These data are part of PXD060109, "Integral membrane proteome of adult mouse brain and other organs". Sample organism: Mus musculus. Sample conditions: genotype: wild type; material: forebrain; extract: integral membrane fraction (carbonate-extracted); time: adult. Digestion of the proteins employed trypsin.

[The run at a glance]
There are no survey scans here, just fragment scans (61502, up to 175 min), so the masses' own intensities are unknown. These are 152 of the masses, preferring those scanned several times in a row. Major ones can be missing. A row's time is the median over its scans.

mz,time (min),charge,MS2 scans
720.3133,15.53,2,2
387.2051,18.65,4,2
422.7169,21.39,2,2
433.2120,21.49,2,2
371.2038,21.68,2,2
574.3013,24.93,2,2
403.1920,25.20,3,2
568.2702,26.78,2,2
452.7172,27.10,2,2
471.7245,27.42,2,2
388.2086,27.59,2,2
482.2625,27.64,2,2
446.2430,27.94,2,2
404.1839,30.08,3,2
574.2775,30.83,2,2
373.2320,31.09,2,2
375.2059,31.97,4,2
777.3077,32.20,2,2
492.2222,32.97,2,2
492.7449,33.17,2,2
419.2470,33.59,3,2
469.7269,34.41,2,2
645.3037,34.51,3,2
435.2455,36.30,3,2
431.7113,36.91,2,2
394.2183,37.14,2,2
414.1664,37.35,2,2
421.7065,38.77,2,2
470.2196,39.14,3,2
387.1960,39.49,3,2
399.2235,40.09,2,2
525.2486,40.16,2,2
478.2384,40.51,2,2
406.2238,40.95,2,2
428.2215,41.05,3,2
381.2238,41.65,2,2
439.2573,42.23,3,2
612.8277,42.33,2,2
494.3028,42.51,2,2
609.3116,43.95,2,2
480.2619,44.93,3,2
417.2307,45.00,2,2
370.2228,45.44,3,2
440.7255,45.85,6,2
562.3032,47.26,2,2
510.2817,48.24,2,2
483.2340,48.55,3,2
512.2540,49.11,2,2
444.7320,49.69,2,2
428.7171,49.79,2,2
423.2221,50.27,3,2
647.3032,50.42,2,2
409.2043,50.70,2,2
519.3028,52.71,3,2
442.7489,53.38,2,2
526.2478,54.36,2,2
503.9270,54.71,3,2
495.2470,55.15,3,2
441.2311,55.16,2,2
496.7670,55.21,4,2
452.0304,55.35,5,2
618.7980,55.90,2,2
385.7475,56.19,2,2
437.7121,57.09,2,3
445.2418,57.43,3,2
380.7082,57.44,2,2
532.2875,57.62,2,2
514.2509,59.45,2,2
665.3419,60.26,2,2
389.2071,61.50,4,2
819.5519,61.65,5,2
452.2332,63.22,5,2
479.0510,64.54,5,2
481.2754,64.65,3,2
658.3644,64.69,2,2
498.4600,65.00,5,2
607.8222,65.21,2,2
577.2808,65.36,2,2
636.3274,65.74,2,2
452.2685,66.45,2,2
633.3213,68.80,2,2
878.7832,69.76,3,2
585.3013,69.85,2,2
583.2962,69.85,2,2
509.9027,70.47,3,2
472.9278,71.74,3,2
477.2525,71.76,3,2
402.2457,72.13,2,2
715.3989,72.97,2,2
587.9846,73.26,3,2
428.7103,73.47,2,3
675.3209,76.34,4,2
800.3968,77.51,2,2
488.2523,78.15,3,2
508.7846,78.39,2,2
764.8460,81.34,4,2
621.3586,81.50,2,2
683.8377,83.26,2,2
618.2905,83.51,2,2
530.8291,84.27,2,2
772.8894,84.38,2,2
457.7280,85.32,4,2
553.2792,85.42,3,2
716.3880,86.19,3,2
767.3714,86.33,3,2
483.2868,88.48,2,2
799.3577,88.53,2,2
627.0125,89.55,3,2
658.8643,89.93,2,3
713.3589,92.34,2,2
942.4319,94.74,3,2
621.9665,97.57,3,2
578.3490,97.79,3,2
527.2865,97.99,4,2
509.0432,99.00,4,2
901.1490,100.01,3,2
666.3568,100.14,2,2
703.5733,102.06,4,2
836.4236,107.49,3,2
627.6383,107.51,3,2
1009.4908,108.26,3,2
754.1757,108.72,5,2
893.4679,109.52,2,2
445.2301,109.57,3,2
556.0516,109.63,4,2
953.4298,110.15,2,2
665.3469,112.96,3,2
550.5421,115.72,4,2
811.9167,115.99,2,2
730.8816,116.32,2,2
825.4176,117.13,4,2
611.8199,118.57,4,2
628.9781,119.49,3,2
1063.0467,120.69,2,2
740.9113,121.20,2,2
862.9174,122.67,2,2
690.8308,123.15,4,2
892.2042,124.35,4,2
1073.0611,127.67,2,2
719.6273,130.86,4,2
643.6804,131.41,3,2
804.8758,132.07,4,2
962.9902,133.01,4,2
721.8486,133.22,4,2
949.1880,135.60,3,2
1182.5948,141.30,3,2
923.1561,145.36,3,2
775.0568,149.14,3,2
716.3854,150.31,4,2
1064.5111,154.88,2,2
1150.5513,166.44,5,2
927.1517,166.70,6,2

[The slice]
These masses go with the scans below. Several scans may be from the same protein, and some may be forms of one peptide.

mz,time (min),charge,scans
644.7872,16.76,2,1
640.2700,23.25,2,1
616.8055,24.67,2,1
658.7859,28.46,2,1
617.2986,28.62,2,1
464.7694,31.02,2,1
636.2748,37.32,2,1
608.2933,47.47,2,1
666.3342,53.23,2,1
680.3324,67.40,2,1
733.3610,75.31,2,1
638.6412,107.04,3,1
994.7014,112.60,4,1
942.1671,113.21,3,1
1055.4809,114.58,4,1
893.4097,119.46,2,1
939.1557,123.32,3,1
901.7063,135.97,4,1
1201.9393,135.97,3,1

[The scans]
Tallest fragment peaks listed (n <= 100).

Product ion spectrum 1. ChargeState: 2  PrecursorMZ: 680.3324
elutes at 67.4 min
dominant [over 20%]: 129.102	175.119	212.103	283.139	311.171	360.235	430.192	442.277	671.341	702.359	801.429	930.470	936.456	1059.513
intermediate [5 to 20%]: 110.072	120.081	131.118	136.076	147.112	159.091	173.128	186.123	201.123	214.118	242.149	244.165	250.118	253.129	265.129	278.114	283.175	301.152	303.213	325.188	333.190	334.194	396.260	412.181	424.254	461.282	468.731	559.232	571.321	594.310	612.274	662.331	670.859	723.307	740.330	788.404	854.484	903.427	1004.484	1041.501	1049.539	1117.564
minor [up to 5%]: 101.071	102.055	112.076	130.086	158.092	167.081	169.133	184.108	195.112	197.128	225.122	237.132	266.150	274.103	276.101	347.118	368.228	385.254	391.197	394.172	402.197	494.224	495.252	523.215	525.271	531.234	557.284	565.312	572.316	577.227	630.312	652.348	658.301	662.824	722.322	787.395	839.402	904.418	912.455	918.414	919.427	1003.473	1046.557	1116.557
Top candidate: [+27.9949]-SGKEEVMEGPLR
Est. probability: 65%
Runners-up: S[+27.9949]GKEEVMEGPLR - 15%; SGK[+27.9949]EEVMEGPLR - 5%
The peaks do not settle the modification site.
From: Intercellular adhesion molecule 5 (Icam5, Q60625)
Marked peaks, assuming the first: 175.119: y1 | 385.254: y3 | 442.277: y4 | 571.321: y5 | 702.359: y6 | 801.429: y7 | 930.470: y8 | 1059.513: y9 | 594.310: y10++ | 301.152: b3 | 430.192: b4 | 559.232: b5 | 658.301: b6 | 158.092: y1-NH3 | 368.228: y3-NH3 | 912.455: y8-H2O | 1041.501: y9-H2O | 283.139: b3-H2O | 412.181: b4-H2O | 402.197: a4 | 630.312: a6 | 102.055: imm E

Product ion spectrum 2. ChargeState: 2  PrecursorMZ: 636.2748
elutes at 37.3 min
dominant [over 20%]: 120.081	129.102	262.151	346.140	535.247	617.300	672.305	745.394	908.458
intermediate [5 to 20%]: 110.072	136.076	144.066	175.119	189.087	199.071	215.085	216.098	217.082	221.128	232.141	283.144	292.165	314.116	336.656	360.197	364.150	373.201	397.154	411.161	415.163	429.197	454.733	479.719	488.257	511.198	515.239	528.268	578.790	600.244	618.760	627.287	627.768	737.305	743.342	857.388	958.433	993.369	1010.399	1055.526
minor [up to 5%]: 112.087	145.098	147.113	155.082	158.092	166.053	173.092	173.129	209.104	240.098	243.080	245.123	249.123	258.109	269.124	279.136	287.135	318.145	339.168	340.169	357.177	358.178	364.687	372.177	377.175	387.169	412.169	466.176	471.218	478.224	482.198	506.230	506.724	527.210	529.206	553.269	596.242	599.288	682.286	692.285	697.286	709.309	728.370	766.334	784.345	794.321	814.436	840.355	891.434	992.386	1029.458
Top candidate: C[+39.9949]VATNAHGTDSR
Est. probability: 75%
Runners-up: another sequence or form - 25%
From: Intercellular adhesion molecule 5 (Icam5, Q60625), if the peptide is right
Marked peaks: 175.119: y1 | 262.151: y2 | 377.175: y3 | 478.224: y4 | 535.247: y5 | 672.305: y6 | 336.656: y6++ | 743.342: y7 | 372.177: y7++ | 857.388: y8 | 429.197: y8++ | 958.433: y9 | 479.719: y9++ | 515.239: y10++ | 243.080: b2 | 314.116: b3 | 415.163: b4 | 529.206: b5 | 600.244: b6 | 737.305: b7 | 794.321: b8 | 1010.399: b10 | 158.092: y1-NH3 | 245.123: y2-NH3 | 840.355: y8-NH3 | 506.230: y10-H2O++ | 506.724: y10-NH3++ | 397.154: b4-H2O | 511.198: b5-H2O | 992.386: b10-H2O | 993.369: b10-NH3 | 215.085: a2 | 387.169: a4 | 709.309: a7 | 766.334: a8 | 627.768: prec-NH3++ | 145.098: int AT-CO | 155.082: int AT-H2O | 173.092: int AT | 189.087: int TD-CO | 199.071: int TD-H2O | 209.104: int AH | 216.098: int TN | 217.082: int TD | 269.124: int ATN-H2O | 287.135: int ATN | 411.161: int HGTD | 110.072: imm H | 112.087: imm R-NH3

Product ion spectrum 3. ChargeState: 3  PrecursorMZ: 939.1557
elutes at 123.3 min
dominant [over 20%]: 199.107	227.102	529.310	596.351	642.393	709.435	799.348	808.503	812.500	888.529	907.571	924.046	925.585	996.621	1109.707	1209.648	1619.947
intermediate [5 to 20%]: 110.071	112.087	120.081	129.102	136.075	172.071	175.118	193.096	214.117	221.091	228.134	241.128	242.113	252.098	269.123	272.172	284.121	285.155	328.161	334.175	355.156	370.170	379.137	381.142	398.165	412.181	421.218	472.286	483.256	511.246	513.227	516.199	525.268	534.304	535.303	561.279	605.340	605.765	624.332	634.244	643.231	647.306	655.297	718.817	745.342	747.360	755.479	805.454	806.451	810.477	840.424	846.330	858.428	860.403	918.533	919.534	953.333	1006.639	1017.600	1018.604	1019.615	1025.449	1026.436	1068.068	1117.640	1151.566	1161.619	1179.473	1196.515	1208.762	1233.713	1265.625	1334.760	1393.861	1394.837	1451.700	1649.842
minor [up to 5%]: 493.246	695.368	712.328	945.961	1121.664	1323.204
Top candidate: GNPEPSVHC[+47.9847]ARPEGGAVLALGLLGPVTR
Est. probability: 85%
Runners-up: another sequence or form - 15%
From: Intercellular adhesion molecule 5 (Icam5, Q60625)
Marked peaks: 175.118: y1 | 472.286: y4 | 529.310: y5 | 642.393: y6 | 755.479: y7 | 812.500: y8 | 925.585: y9 | 996.621: y10 | 1109.707: y11 | 1208.762: y12 | 1393.861: y15 | 1619.947: y17 | 810.477: y17++ | 888.529: y18++ | 924.046: y19++ | 1068.068: y21++ | 1209.648: y24++ | 172.071: b2 | 269.123: b3 | 398.165: b4 | 1196.515: b11 | 228.134: y4-NH3++ | 907.571: y9-H2O | 252.098: b3-NH3 | 381.142: b4-NH3 | 1179.473: b11-NH3 | 241.128: a3 | 370.170: a4 | 199.107: int PE-CO | 227.102: int PE | 285.155: int GGAV | 379.137: int C[+47.9847]AR | 412.181: int PEGGA | 421.218: int PSVH | 516.199: int HC[+47.9847]AR | 110.071: imm H | 112.087: imm R-NH3

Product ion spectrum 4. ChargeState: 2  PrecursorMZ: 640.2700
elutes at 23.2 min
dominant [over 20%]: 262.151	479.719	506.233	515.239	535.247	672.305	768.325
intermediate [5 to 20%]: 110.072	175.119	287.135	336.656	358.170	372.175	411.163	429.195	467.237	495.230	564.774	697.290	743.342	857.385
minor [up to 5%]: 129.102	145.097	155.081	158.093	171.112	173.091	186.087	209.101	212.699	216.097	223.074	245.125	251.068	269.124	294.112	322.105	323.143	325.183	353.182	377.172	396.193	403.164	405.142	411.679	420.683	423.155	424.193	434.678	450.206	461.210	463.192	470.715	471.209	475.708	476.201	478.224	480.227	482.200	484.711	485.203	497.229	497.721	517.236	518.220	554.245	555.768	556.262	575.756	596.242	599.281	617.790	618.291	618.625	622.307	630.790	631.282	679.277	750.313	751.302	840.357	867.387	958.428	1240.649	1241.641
Top candidate: C[+47.9847]VATNAHGTDSR
Est. probability: 90%
Runners-up: none
From: Intercellular adhesion molecule 5 (Icam5, Q60625)
Marked peaks: 175.119: y1 | 262.151: y2 | 478.224: y4 | 535.247: y5 | 672.305: y6 | 336.656: y6++ | 743.342: y7 | 372.175: y7++ | 857.385: y8 | 429.195: y8++ | 958.428: y9 | 479.719: y9++ | 515.239: y10++ | 564.774: y11++ | 251.068: b2 | 322.105: b3 | 423.155: b4 | 158.093: y1-NH3 | 245.125: y2-NH3 | 517.236: y5-H2O | 518.220: y5-NH3 | 840.357: y8-NH3 | 420.683: y8-NH3++ | 470.715: y9-H2O++ | 471.209: y9-NH3++ | 506.233: y10-H2O++ | 555.768: y11-H2O++ | 556.262: y11-NH3++ | 405.142: b4-H2O | 223.074: a2 | 294.112: a3 | 145.097: int AT-CO | 155.081: int AT-H2O | 171.112: int VA | 173.091: int AT | 186.087: int NA | 209.101: int AH | 216.097: int TN | 269.124: int ATN-H2O | 287.135: int ATN | 323.143: int NAH | 358.170: int ATNA | 411.163: int HGTD | 424.193: int TNAH | 110.072: imm H

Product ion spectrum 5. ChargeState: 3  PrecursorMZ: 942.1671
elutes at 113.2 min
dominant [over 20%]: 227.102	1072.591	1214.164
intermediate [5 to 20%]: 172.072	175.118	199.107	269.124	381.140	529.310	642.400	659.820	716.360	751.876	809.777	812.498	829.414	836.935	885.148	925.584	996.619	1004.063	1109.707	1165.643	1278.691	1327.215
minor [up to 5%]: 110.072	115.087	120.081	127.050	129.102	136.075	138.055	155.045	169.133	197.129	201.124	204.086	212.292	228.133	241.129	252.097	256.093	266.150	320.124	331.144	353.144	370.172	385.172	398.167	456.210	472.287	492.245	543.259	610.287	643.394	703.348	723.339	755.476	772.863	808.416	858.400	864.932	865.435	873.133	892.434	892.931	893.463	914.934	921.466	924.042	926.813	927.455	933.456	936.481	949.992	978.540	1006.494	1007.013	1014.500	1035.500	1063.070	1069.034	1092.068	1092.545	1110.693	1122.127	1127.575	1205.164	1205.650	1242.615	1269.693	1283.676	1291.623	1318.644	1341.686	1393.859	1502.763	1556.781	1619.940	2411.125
Against scan 3, this peptide measures about 9.03 Da heavier. Shared peaks include that scan's y7, y8, y9, y10, y11, y15, y17 and y19++. Shifted by that mass, divided by the ion's charge: scan 3's y21++ to 1072.591, y24++ to 1214.164.
Top candidate: GNPEPSVHC[+57.0215]ARPEGGAVLALGLLGPVTR
Est. probability: 99%
Runners-up: none
From: Intercellular adhesion molecule 5 (Icam5, Q60625)
Marked peaks: 175.118: y1 | 472.287: y4 | 529.310: y5 | 642.400: y6 | 755.476: y7 | 812.498: y8 | 925.584: y9 | 996.619: y10 | 1109.707: y11 | 1393.859: y15 | 1619.940: y17 | 924.042: y19++ | 1004.063: y20++ | 1072.591: y21++ | 1122.127: y22++ | 1165.643: y23++ | 1214.164: y24++ | 1278.691: y25++ | 1327.215: y26++ | 885.148: y26+++ | 172.072: b2 | 269.124: b3 | 398.167: b4 | 858.400: b17++ | 914.934: b18++ | 228.133: y4-NH3++ | 1205.164: y24-H2O++ | 1205.650: y24-NH3++ | 1269.693: y25-H2O++ | 155.045: b2-NH3 | 252.097: b3-NH3 | 381.140: b4-NH3 | 241.129: a3 | 370.172: a4 | 169.133: int PV-CO | 197.129: int PV | 199.107: int PE-CO | 201.124: int VT | 227.102: int PE | 110.072: imm H

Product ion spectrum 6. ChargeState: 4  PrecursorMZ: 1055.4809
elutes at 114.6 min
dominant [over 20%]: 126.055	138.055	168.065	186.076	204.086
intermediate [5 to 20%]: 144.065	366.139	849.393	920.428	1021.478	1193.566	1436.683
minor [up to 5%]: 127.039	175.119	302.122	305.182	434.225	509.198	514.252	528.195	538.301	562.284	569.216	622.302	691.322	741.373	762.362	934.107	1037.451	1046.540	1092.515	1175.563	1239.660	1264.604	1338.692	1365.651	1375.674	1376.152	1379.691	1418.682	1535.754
Top candidate: unassigned

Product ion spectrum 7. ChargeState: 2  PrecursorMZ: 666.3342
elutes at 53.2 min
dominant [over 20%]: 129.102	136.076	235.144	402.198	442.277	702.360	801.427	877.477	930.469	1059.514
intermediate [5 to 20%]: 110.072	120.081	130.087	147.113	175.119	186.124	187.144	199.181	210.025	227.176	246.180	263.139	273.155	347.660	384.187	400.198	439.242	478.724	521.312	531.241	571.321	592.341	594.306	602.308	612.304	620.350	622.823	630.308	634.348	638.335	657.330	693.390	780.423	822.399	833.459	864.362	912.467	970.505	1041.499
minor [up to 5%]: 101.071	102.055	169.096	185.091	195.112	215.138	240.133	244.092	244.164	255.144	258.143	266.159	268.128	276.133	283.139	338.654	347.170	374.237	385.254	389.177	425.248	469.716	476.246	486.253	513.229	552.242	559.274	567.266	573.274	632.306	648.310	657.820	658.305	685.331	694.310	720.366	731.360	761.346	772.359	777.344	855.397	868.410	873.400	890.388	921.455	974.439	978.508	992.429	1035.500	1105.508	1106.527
Top candidate: SGKEEVMEGPLR
Est. probability: 99%
Runners-up: none
From: Intercellular adhesion molecule 5 (Icam5, Q60625)
Marked peaks: 175.119: y1 | 385.254: y3 | 442.277: y4 | 571.321: y5 | 702.360: y6 | 801.427: y7 | 930.469: y8 | 1059.514: y9 | 594.306: y10++ | 622.823: y11++ | 273.155: b3 | 402.198: b4 | 531.241: b5 | 630.308: b6 | 761.346: b7 | 890.388: b8 | 425.248: y4-NH3 | 685.331: y6-NH3 | 912.467: y8-H2O | 1041.499: y9-H2O | 255.144: b3-H2O | 384.187: b4-H2O | 513.229: b5-H2O | 612.304: b6-H2O | 657.330: prec-H2O++ | 657.820: prec-NH3++ | 186.124: int GK | 240.133: int KE-H2O | 258.143: int KE | 486.253: int KEEV | 102.055: imm E
Probably co-isolated: YVHKDETM[+15.9949]TPSTAFQVK/3 at m/z 666.66, with 147.113: y1 | 246.180: y2 | 263.139: b2 | 374.237: y3 | 400.198: b3 | 592.341: y5 | 693.390: y6 | 772.359: b6 | 780.423: y7 | 877.477: y8

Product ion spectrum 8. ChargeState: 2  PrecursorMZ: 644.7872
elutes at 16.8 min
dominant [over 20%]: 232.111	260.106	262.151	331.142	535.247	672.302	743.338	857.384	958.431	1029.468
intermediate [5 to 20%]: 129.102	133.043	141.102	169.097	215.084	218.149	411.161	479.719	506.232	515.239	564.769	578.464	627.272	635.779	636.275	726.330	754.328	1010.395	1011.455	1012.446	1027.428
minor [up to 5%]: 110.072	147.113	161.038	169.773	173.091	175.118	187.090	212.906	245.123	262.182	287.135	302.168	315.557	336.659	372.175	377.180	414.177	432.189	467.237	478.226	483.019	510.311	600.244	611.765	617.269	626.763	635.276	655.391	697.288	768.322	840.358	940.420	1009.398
Against scan 4, this peptide measures about 9.03 Da heavier. The peaks in common include scan 4's y6++, y7, y7++, y8, y9, y9++, y10++ and y11++. Moved by the same mass: that scan's b2 to 260.106, b3 to 331.142, b4 to 432.189.
Top candidate: C[+57.0215]VATNAHGTDSR
Est. probability: 99%
Runners-up: none
From: Intercellular adhesion molecule 5 (Icam5, Q60625)
Marked peaks: 175.118: y1 | 262.151: y2 | 377.180: y3 | 478.226: y4 | 535.247: y5 | 672.302: y6 | 336.659: y6++ | 743.338: y7 | 372.175: y7++ | 857.384: y8 | 958.431: y9 | 479.719: y9++ | 1029.468: y10 | 515.239: y10++ | 564.769: y11++ | 260.106: b2 | 331.142: b3 | 432.189: b4 | 617.269: b6 | 754.328: b7 | 1027.428: b10 | 245.123: y2-NH3 | 840.358: y8-NH3 | 940.420: y9-H2O | 1011.455: y10-H2O | 1012.446: y10-NH3 | 506.232: y10-H2O++ | 414.177: b4-H2O | 600.244: b6-NH3 | 1010.395: b10-NH3 | 133.043: a1 | 232.111: a2 | 726.330: a7 | 635.779: prec-H2O++ | 636.275: prec-NH3++ | 173.091: int AT | 287.135: int ATN | 411.161: int HGTD | 110.072: imm H

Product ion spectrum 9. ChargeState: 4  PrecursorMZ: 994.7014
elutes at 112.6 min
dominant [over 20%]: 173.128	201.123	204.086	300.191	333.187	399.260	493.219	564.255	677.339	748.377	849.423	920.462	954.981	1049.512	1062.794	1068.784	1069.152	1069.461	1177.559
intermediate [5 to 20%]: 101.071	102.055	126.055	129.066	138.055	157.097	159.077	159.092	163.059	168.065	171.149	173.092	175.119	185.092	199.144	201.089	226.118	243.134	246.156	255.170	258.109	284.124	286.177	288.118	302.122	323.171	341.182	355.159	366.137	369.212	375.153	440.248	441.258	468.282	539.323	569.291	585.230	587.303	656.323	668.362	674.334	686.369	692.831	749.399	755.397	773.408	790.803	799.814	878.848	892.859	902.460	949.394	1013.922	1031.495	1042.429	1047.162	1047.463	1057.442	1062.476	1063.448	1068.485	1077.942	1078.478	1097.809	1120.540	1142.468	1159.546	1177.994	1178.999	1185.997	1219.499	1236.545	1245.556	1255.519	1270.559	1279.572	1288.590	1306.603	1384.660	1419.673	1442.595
Top candidate: TVVVSAESPPQM[+15.9949]DESSC[+57.0215]PSHQTWLEGAEATALAC[+57.0215]SAR
Est. probability: 99%
Runners-up: none
From: Intercellular adhesion molecule 5 (Icam5, Q60625)
Marked peaks: 175.119: y1 | 246.156: y2 | 333.187: y3 | 493.219: y4 | 564.255: y5 | 677.339: y6 | 748.377: y7 | 849.423: y8 | 920.462: y9 | 1049.512: y10 | 1120.540: y11 | 1177.559: y12 | 1306.603: y13 | 1419.673: y14 | 1245.556: y23++ | 201.123: b2 | 300.191: b3 | 399.260: b4 | 686.369: b7 | 773.408: b8 | 1185.997: b22++ | 902.460: y9-H2O | 1031.495: y10-H2O | 1159.546: y12-H2O | 1288.590: y13-H2O | 1236.545: y23-H2O++ | 468.282: b5-H2O | 539.323: b6-H2O | 668.362: b7-H2O | 755.397: b8-H2O | 173.128: a2 | 129.066: int GA | 157.097: int SP-CO | 159.077: int SA | 171.149: int VV-CO | 173.092: int AT | 185.092: int SP | 199.144: int VV | 226.118: int PQ | 243.134: int LE | 258.109: int EGA | 286.177: int VVS | 288.118: int SAE | 323.171: int PPQ | 375.153: int SAES | 585.230: int PPQM[+15.9949]D | 101.071: imm Q | 102.055: imm E | 159.092: imm W

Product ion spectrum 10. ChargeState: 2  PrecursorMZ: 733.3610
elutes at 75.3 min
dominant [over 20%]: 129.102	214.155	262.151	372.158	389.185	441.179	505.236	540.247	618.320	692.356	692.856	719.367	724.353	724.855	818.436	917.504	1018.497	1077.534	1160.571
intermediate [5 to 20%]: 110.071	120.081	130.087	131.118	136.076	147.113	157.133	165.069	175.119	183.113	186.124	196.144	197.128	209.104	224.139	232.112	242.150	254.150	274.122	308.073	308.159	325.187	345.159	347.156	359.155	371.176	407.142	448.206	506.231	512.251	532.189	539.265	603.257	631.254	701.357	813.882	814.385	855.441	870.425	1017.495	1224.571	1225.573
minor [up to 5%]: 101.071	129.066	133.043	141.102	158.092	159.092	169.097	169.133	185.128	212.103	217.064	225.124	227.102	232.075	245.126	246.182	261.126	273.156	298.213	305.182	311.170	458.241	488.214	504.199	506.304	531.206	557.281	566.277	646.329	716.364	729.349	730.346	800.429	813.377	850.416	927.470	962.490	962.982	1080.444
Top candidate: QLM[+15.9949]C[+57.0215]VVTLGGESR
Est. probability: 99%
Runners-up: none
From: Intercellular adhesion molecule 5 (Icam5, Q60625)
Marked peaks: 175.119: y1 | 262.151: y2 | 505.236: y5 | 618.320: y6 | 719.367: y7 | 818.436: y8 | 917.504: y9 | 1077.534: y10 | 539.265: y10++ | 1224.571: y11 | 242.150: b2 | 389.185: b3 | 1018.497: b9 | 158.092: y1-NH3 | 245.126: y2-NH3 | 488.214: y5-NH3 | 701.357: y7-H2O | 800.429: y8-H2O | 1160.571: y11-CH4SO | 224.139: b2-H2O | 225.124: b2-NH3 | 325.187: b3-CH4SO | 371.176: b3-H2O | 372.158: b3-NH3 | 531.206: b4-H2O | 532.189: b4-NH3 | 631.254: b5-NH3 | 101.071: a1 | 214.155: a2 | 724.353: prec-H2O++ | 261.126: int LM[+15.9949] | 308.073: int M[+15.9949]C[+57.0215] | 407.142: int M[+15.9949]C[+57.0215]V | 133.043: imm C(cam) | 724.855: prec-H2O++ isotope | 1225.573: y11 isotope

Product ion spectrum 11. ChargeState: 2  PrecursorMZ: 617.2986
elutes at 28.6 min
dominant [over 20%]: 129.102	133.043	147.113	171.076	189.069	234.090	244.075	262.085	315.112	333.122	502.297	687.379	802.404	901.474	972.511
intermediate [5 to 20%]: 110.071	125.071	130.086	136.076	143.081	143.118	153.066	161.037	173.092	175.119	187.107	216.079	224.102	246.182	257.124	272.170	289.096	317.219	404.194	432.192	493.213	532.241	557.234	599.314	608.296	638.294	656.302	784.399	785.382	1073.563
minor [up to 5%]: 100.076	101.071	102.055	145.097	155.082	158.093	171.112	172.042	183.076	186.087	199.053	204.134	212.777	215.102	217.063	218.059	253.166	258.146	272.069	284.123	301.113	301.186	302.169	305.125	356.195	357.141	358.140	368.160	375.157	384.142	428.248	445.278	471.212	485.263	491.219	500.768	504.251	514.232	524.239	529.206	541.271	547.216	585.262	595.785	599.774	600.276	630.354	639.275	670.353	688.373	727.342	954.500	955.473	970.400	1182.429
Top candidate: C[+57.0215]TAVN[+0.9840]GQGQAVK
Est. probability: 99%
Runners-up: none
From: Intercellular adhesion molecule 5 (Icam5, Q60625)
Marked peaks: 147.113: y1 | 246.182: y2 | 317.219: y3 | 445.278: y4 | 502.297: y5 | 630.354: y6 | 687.379: y7 | 802.404: y8 | 901.474: y9 | 972.511: y10 | 1073.563: y11 | 262.085: b2 | 333.122: b3 | 432.192: b4 | 547.216: b5 | 129.102: y1-H2O | 130.086: y1-NH3 | 428.248: y4-NH3 | 670.353: y7-NH3 | 785.382: y8-NH3 | 244.075: b2-H2O | 315.112: b3-H2O | 529.206: b5-H2O | 970.400: b10-H2O | 133.043: a1 | 234.090: a2 | 305.125: a3 | 404.194: a4 | 608.296: prec-H2O++ | 143.118: int AV-CO | 145.097: int TA-CO | 155.082: int TA-H2O | 158.093: int GQ-CO | 171.112: int AV | 173.092: int TA | 186.087: int GQ | 187.107: int VN[+0.9840]-CO | 215.102: int VN[+0.9840] | 257.124: int GQA | 301.113: int N[+0.9840]GQ | 356.195: int GQAV | 101.071: imm Q

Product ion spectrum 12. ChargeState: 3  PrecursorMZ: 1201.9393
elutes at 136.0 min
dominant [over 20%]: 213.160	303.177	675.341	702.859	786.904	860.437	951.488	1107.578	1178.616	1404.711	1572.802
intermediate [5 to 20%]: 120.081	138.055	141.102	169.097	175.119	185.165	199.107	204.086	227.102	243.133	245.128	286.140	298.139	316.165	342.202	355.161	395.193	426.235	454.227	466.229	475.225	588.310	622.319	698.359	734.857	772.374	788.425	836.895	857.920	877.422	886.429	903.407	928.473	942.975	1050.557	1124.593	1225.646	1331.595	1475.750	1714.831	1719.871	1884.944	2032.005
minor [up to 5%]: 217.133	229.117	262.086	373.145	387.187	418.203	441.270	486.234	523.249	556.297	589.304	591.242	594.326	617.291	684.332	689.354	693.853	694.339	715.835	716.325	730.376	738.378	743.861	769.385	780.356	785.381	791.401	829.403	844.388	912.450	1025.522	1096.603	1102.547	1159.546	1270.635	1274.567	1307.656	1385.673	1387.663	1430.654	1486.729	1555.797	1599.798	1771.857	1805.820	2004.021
Top candidate: VLEVDSERPVTC[+57.0215]TLDGLFPAPEAGVYLSLGDQR
Est. probability: 99%
Runners-up: none
From: Intercellular adhesion molecule 5 (Icam5, Q60625)
Marked peaks: 175.119: y1 | 303.177: y2 | 418.203: y3 | 475.225: y4 | 588.310: y5 | 675.341: y6 | 788.425: y7 | 951.488: y8 | 1050.557: y9 | 1107.578: y10 | 1178.616: y11 | 1307.656: y12 | 1404.711: y13 | 702.859: y13++ | 1475.750: y14 | 738.378: y14++ | 1572.802: y15 | 786.904: y15++ | 1719.871: y16 | 860.437: y16++ | 213.160: b2 | 342.202: b3 | 441.270: b4 | 556.297: b5 | 772.374: b7 | 928.473: b8 | 1025.522: b9 | 1124.593: b10 | 1225.646: b11 | 1385.673: b12 | 1486.729: b13 | 743.861: b13++ | 1599.798: b14 | 1714.831: b15 | 857.920: b15++ | 1771.857: b16 | 886.429: b16++ | 1884.944: b17 | 942.975: b17++ | 2032.005: b18 | 693.853: y13-H2O++ | 694.339: y13-NH3++ | 684.332: b12-H2O++ | 734.857: b13-H2O++ | 791.401: b14-H2O++ | 877.422: b16-H2O++ | 185.165: a2 | 1096.603: a10 | 2004.021: a18 | 141.102: int PA-CO | 169.097: int PA | 199.107: int PE-CO | 217.133: int FP-CO | 227.102: int PE | 229.117: int EV | 243.133: int LE | 245.128: int FP | 262.086: int TC[+57.0215] | 286.140: int LDG | 298.139: int APE | 316.165: int FPA | 355.161: int PEAG | 387.187: int TLDG | 395.193: int PAPE | 454.227: int PEAGV | 466.229: int PAPEA | 523.249: int PAPEAG | 617.291: int PEAGVY | 120.081: imm F

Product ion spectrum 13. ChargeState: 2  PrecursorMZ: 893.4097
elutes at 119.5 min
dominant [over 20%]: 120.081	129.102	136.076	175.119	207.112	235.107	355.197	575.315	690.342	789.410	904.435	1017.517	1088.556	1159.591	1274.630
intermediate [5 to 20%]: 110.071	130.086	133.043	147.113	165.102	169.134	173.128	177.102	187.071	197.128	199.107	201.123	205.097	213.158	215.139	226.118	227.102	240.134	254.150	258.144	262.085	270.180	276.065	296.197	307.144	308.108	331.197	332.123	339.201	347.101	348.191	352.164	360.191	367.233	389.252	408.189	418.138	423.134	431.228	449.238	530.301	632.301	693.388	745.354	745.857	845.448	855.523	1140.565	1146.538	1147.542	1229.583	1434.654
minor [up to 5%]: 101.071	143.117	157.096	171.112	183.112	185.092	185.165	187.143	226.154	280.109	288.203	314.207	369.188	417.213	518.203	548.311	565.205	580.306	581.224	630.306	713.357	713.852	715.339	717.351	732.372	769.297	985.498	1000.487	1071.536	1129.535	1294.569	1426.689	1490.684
Top candidate: GFFC[+57.0215]DAALDVDGETLR
Est. probability: 99%
Runners-up: none
From: Intercellular adhesion molecule 5 (Icam5, Q60625)
Marked peaks: 175.119: y1 | 288.203: y2 | 389.252: y3 | 575.315: y5 | 690.342: y6 | 789.410: y7 | 904.435: y8 | 1017.517: y9 | 1088.556: y10 | 1159.591: y11 | 580.306: y11++ | 1274.630: y12 | 1434.654: y13 | 205.097: b2 | 352.164: b3 | 769.297: b7 | 1000.487: y9-NH3 | 1071.536: y10-NH3 | 177.102: a2 | 187.071: int DA | 187.143: int TL-CO | 197.128: int TL-H2O | 215.139: int TL | 276.065: int C[+57.0215]D | 280.109: int FC[+57.0215]-CO | 308.108: int FC[+57.0215] | 347.101: int C[+57.0215]DA | 418.138: int C[+57.0215]DAA | 423.134: int FC[+57.0215]D | 120.081: imm F | 133.043: imm C(cam)

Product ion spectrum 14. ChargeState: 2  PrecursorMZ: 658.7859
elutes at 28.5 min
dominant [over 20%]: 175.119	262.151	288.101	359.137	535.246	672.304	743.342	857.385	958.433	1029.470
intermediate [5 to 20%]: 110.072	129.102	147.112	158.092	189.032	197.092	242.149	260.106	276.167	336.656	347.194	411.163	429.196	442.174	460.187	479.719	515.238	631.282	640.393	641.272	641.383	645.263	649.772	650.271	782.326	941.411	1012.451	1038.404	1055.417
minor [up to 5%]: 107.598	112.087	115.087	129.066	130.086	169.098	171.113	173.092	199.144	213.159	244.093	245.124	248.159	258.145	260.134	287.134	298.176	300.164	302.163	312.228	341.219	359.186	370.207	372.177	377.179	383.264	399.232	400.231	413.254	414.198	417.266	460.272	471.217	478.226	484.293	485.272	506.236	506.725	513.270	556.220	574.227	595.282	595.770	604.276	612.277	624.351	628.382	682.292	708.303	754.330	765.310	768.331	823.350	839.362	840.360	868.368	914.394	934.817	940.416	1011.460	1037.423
Against scan 8, the neutral mass is about 28.00 Da heavier. The peaks in common include scan 8's y6++, y7, y7++, y8, y9, y9++, y10 and y10++. Moved by the same mass: that scan's b2 to 288.101, b3 to 359.137, b4 to 460.187, b6 to 645.263, b7 to 782.326.
Top candidate: [+27.9949]-C[+57.0215]VATNAHGTDSR
Est. probability: 90%
Runners-up: none
From: Intercellular adhesion molecule 5 (Icam5, Q60625)
Marked peaks: 175.119: y1 | 262.151: y2 | 377.179: y3 | 478.226: y4 | 535.246: y5 | 672.304: y6 | 336.656: y6++ | 743.342: y7 | 372.177: y7++ | 857.385: y8 | 429.196: y8++ | 958.433: y9 | 479.719: y9++ | 1029.470: y10 | 515.238: y10++ | 189.032: b1 | 288.101: b2 | 359.137: b3 | 460.187: b4 | 574.227: b5 | 645.263: b6 | 782.326: b7 | 1055.417: b10 | 158.092: y1-NH3 | 245.124: y2-NH3 | 840.360: y8-NH3 | 940.416: y9-H2O | 941.411: y9-NH3 | 1011.460: y10-H2O | 1012.451: y10-NH3 | 506.236: y10-H2O++ | 506.725: y10-NH3++ | 442.174: b4-H2O | 556.220: b5-H2O | 260.106: a2 | 754.330: a7 | 650.271: prec-NH3++ | 171.113: int VA | 173.092: int AT | 287.134: int ATN | 411.163: int HGTD | 110.072: imm H | 112.087: imm R-NH3

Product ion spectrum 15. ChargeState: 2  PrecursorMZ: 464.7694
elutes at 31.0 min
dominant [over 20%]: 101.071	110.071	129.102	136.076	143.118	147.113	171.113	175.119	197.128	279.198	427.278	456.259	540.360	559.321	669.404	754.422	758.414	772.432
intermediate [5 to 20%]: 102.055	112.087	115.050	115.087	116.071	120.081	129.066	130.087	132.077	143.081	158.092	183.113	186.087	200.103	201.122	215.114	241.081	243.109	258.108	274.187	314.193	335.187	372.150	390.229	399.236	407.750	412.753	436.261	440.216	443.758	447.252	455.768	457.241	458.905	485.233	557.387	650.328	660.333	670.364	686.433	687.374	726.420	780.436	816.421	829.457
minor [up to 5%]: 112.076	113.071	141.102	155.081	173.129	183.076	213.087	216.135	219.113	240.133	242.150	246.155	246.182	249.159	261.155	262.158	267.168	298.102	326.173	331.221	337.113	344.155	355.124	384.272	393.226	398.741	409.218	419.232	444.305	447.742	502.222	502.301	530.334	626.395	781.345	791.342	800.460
Top candidate: GGQELIRR
Est. probability: 99%
Runners-up: none
From: Intercellular adhesion molecule 5 (Icam5, Q60625)
Marked peaks: 175.119: y1 | 331.221: y2 | 444.305: y3 | 557.387: y4 | 279.198: y4++ | 686.433: y5 | 407.750: y6++ | 436.261: y7++ | 115.050: b2 | 243.109: b3 | 372.150: b4 | 485.233: b5 | 754.422: b7 | 158.092: y1-NH3 | 314.193: y2-NH3 | 427.278: y3-NH3 | 540.360: y4-NH3 | 669.404: y5-NH3 | 398.741: y6-H2O++ | 399.236: y6-NH3++ | 355.124: b4-NH3 | 215.114: a3 | 344.155: a4 | 457.241: a5 | 455.768: prec-H2O++ | 456.259: prec-NH3++ | 101.071: imm Q | 102.055: imm E | 112.087: imm R-NH3

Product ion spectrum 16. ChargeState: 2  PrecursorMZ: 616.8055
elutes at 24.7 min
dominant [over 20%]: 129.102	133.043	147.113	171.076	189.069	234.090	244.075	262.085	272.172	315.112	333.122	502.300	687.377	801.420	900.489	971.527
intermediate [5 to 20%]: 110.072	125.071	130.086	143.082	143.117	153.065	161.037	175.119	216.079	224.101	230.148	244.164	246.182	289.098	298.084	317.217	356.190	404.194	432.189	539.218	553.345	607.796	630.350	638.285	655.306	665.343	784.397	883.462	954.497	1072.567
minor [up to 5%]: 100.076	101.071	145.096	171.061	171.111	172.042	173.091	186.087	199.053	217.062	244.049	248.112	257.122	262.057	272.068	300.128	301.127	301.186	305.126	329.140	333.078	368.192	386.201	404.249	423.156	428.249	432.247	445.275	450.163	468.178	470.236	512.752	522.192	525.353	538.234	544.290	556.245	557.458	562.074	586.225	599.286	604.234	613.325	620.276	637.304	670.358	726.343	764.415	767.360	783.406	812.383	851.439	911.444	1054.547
Against scan 11, the neutral mass is about 0.99 Da lighter. The peaks in common include scan 11's b4, y1, y2, y3, y4, y5, y6 and y7. Moved by the same mass: that scan's y8 to 801.420, y9 to 900.489, y10 to 971.527, y11 to 1072.567.
Top candidate: C[+57.0215]TAVNGQGQAVK
Est. probability: 99%
Runners-up: none
From: Intercellular adhesion molecule 5 (Icam5, Q60625)
Marked peaks: 147.113: y1 | 246.182: y2 | 317.217: y3 | 445.275: y4 | 502.300: y5 | 630.350: y6 | 687.377: y7 | 801.420: y8 | 900.489: y9 | 971.527: y10 | 1072.567: y11 | 262.085: b2 | 333.122: b3 | 432.189: b4 | 129.102: y1-H2O | 130.086: y1-NH3 | 428.249: y4-NH3 | 613.325: y6-NH3 | 670.358: y7-NH3 | 784.397: y8-NH3 | 883.462: y9-NH3 | 954.497: y10-NH3 | 244.075: b2-H2O | 315.112: b3-H2O | 586.225: b6-NH3 | 133.043: a1 | 234.090: a2 | 305.126: a3 | 404.194: a4 | 607.796: prec-H2O++ | 143.117: int AV-CO | 145.096: int TA-CO | 171.111: int AV | 173.091: int TA | 186.087: int GQ | 257.122: int GQA | 300.128: int NGQ | 356.190: int GQAV | 386.201: int TAVN | 101.071: imm Q

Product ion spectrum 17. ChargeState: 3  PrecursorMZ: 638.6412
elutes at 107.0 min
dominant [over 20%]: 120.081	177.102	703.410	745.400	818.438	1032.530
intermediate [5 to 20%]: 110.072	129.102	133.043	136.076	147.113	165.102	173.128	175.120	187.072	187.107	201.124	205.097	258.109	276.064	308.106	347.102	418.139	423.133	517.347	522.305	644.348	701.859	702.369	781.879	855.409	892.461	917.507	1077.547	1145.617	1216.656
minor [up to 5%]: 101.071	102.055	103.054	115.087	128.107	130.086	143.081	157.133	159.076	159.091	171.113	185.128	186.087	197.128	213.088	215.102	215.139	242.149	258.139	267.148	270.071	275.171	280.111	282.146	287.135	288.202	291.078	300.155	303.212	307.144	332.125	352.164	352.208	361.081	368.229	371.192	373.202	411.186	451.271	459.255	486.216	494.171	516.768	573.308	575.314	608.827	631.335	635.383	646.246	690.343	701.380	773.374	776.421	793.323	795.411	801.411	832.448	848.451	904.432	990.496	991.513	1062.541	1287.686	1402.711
Relative to scan 13, this peptide measures about 128.10 Da heavier. Recurring here: scan 13's b2 and b3. Shifted by that mass: scan 13's y1 to 303.212 (y2 here), y3 to 517.347 (y4 here), y5 to 703.410 (y6 here), y6 to 818.438 (y7 here), y7 to 917.507 (y8 here).
Top candidate: GFFC[+57.0215]DAALDVDGETLRK
Est. probability: 99%
Runners-up: none
From: Intercellular adhesion molecule 5 (Icam5, Q60625)
Marked peaks: 147.113: y1 | 303.212: y2 | 517.347: y4 | 703.410: y6 | 352.208: y6++ | 818.438: y7 | 917.507: y8 | 459.255: y8++ | 1032.530: y9 | 516.768: y9++ | 1145.617: y10 | 573.308: y10++ | 1216.656: y11 | 608.827: y11++ | 1287.686: y12 | 644.348: y12++ | 1402.711: y13 | 701.859: y13++ | 781.879: y14++ | 855.409: y15++ | 205.097: b2 | 352.164: b3 | 129.102: y1-H2O | 130.086: y1-NH3 | 801.411: y7-NH3 | 773.374: y14-NH3++ | 177.102: a2 | 115.087: int AA-CO | 143.081: int AA | 157.133: int AL-CO | 159.076: int DA-CO | 185.128: int AL | 187.072: int DA | 187.107: int DV-CO | 197.128: int TL-H2O | 215.102: int DV | 215.139: int TL | 258.109: int DAA | 276.064: int C[+57.0215]D | 280.111: int FC[+57.0215]-CO | 300.155: int ALD | 308.106: int FC[+57.0215] | 347.102: int C[+57.0215]DA | 371.192: int DAAL | 418.139: int C[+57.0215]DAA | 423.133: int FC[+57.0215]D | 494.171: int FC[+57.0215]DA | 102.055: imm E | 120.081: imm F | 133.043: imm C(cam)

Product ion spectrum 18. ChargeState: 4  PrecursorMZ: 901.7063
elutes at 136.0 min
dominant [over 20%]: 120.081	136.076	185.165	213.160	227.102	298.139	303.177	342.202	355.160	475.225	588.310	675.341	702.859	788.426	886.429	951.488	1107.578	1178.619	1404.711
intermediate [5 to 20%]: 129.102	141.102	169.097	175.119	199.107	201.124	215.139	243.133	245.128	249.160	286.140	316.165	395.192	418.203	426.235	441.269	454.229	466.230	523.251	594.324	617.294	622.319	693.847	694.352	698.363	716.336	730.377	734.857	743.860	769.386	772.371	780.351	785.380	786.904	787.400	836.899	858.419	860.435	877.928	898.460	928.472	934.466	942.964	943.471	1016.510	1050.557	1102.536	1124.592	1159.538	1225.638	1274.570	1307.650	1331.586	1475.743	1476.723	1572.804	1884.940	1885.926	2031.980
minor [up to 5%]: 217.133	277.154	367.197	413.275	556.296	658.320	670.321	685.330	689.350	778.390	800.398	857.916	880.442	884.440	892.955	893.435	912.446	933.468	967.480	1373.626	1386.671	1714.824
The same neutral mass as scan 12, in a different charge state and at about the same time. The peaks in common include that scan's y11, y12, y13, y13++, y14, y15, y15++ and y16++.
Top candidate: VLEVDSERPVTC[+57.0215]TLDGLFPAPEAGVYLSLGDQR
Est. probability: 99%
Runners-up: none
From: Intercellular adhesion molecule 5 (Icam5, Q60625)
Marked peaks: 175.119: y1 | 303.177: y2 | 418.203: y3 | 475.225: y4 | 588.310: y5 | 675.341: y6 | 788.426: y7 | 951.488: y8 | 1050.557: y9 | 1107.578: y10 | 1178.619: y11 | 1307.650: y12 | 1404.711: y13 | 702.859: y13++ | 1475.743: y14 | 1572.804: y15 | 786.904: y15++ | 860.435: y16++ | 213.160: b2 | 342.202: b3 | 441.269: b4 | 556.296: b5 | 772.371: b7 | 928.472: b8 | 1124.592: b10 | 1225.638: b11 | 743.860: b13++ | 800.398: b14++ | 1714.824: b15 | 857.916: b15++ | 886.429: b16++ | 1884.940: b17 | 942.964: b17++ | 1016.510: b18++ | 658.320: y6-NH3 | 934.466: y8-NH3 | 693.847: y13-H2O++ | 694.352: y13-NH3++ | 778.390: y15-NH3++ | 734.857: b13-H2O++ | 185.165: a2 | 413.275: a4 | 141.102: int PA-CO | 169.097: int PA | 199.107: int PE-CO | 201.124: int VT | 215.139: int TL | 217.133: int FP-CO | 227.102: int PE | 243.133: int LE | 245.128: int FP | 249.160: int YL-CO | 277.154: int YL | 286.140: int LDG | 298.139: int APE | 316.165: int FPA | 355.160: int PEAG | 395.192: int PAPE | 454.229: int PEAGV | 466.230: int PAPEA | 523.251: int PAPEAG | 617.294: int PEAGVY | 120.081: imm F | 136.076: imm Y | 787.400: y15++ isotope | 858.419: b15++ isotope | 943.471: b17++ isotope

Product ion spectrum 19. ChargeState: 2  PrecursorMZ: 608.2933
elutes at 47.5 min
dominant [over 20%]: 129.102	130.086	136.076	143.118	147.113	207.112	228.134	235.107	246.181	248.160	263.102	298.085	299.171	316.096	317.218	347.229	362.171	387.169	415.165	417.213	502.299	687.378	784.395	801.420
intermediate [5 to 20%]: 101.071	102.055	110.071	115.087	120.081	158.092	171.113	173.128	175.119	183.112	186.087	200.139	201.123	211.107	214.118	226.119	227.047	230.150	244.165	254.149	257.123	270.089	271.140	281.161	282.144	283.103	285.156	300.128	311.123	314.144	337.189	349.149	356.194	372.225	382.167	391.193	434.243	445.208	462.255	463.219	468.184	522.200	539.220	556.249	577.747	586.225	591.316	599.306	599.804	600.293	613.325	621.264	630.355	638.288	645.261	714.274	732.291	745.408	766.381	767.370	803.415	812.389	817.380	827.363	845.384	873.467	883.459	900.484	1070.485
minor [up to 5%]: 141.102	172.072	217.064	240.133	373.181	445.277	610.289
Against scan 16, the neutral mass is about 17.02 Da lighter. The peaks in common include that scan's y2, y3, y4, y5, y6, y7, y8 and y9. Shifted by that mass: scan 16's b3 to 316.096, b4 to 415.165.
Top candidate: C[+39.9949]TAVNGQGQAVK
Est. probability: 75%
Runners-up: another sequence or form - 25%
From: Intercellular adhesion molecule 5 (Icam5, Q60625), if the peptide is right
Marked peaks: 147.113: y1 | 246.181: y2 | 317.218: y3 | 445.277: y4 | 502.299: y5 | 630.355: y6 | 687.378: y7 | 801.420: y8 | 900.484: y9 | 316.096: b3 | 415.165: b4 | 586.225: b6 | 129.102: y1-H2O | 130.086: y1-NH3 | 613.325: y6-NH3 | 784.395: y8-NH3 | 883.459: y9-NH3 | 227.047: b2-H2O | 298.085: b3-H2O | 217.064: a2 | 387.169: a4 | 257.123: int GQA | 271.140: int VNG | 285.156: int AVN | 299.171: int QAV | 300.128: int NGQ | 314.144: int QGQ | 356.194: int GQAV | 101.071: imm Q

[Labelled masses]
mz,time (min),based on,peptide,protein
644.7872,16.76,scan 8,C[+57.0215]VATNAHGTDSR,Icam5
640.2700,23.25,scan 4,C[+47.9847]VATNAHGTDSR,Icam5
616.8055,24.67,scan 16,C[+57.0215]TAVNGQGQAVK,Icam5
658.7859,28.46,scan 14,[+27.9949]-C[+57.0215]VATNAHGTDSR,Icam5
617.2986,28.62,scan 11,C[+57.0215]TAVN[+0.9840]GQGQAVK,Icam5
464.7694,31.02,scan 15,GGQELIRR,Icam5
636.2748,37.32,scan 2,C[+39.9949]VATNAHGTDSR (uncertain),"Icam5, if the peptide is right"
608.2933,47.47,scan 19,C[+39.9949]TAVNGQGQAVK (uncertain),"Icam5, if the peptide is right"
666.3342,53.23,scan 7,SGKEEVMEGPLR,Icam5
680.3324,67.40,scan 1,[+27.9949]-SGKEEVMEGPLR (site uncertain),Icam5
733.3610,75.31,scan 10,QLM[+15.9949]C[+57.0215]VVTLGGESR,Icam5
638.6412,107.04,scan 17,GFFC[+57.0215]DAALDVDGETLRK,Icam5
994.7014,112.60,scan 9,TVVVSAESPPQM[+15.9949]DESSC[+57.0215]PSHQTWLEGAEATALAC[+57.0215]SAR,Icam5
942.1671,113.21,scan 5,GNPEPSVHC[+57.0215]ARPEGGAVLALGLLGPVTR,Icam5
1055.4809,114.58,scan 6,no label,-
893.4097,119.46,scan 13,GFFC[+57.0215]DAALDVDGETLR,Icam5
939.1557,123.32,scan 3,GNPEPSVHC[+47.9847]ARPEGGAVLALGLLGPVTR,Icam5
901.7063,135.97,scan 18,VLEVDSERPVTC[+57.0215]TLDGLFPAPEAGVYLSLGDQR,Icam5
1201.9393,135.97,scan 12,VLEVDSERPVTC[+57.0215]TLDGLFPAPEAGVYLSLGDQR,Icam5

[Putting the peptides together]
- Scans 1, 3, 4, 5, 7, 8, 9, 10, 11, 12, 13, 14, 15, 16, 17 and 18: 10 peptides of Intercellular adhesion molecule 5 (Icam5, Q60625). These scans cover residues 160-167, 238-270, 299-311, 380-396, 435-462, 470-481, 529-540, 656-692 and 724-735 of its 917 residues. Scans 2 and 19 may belong here too.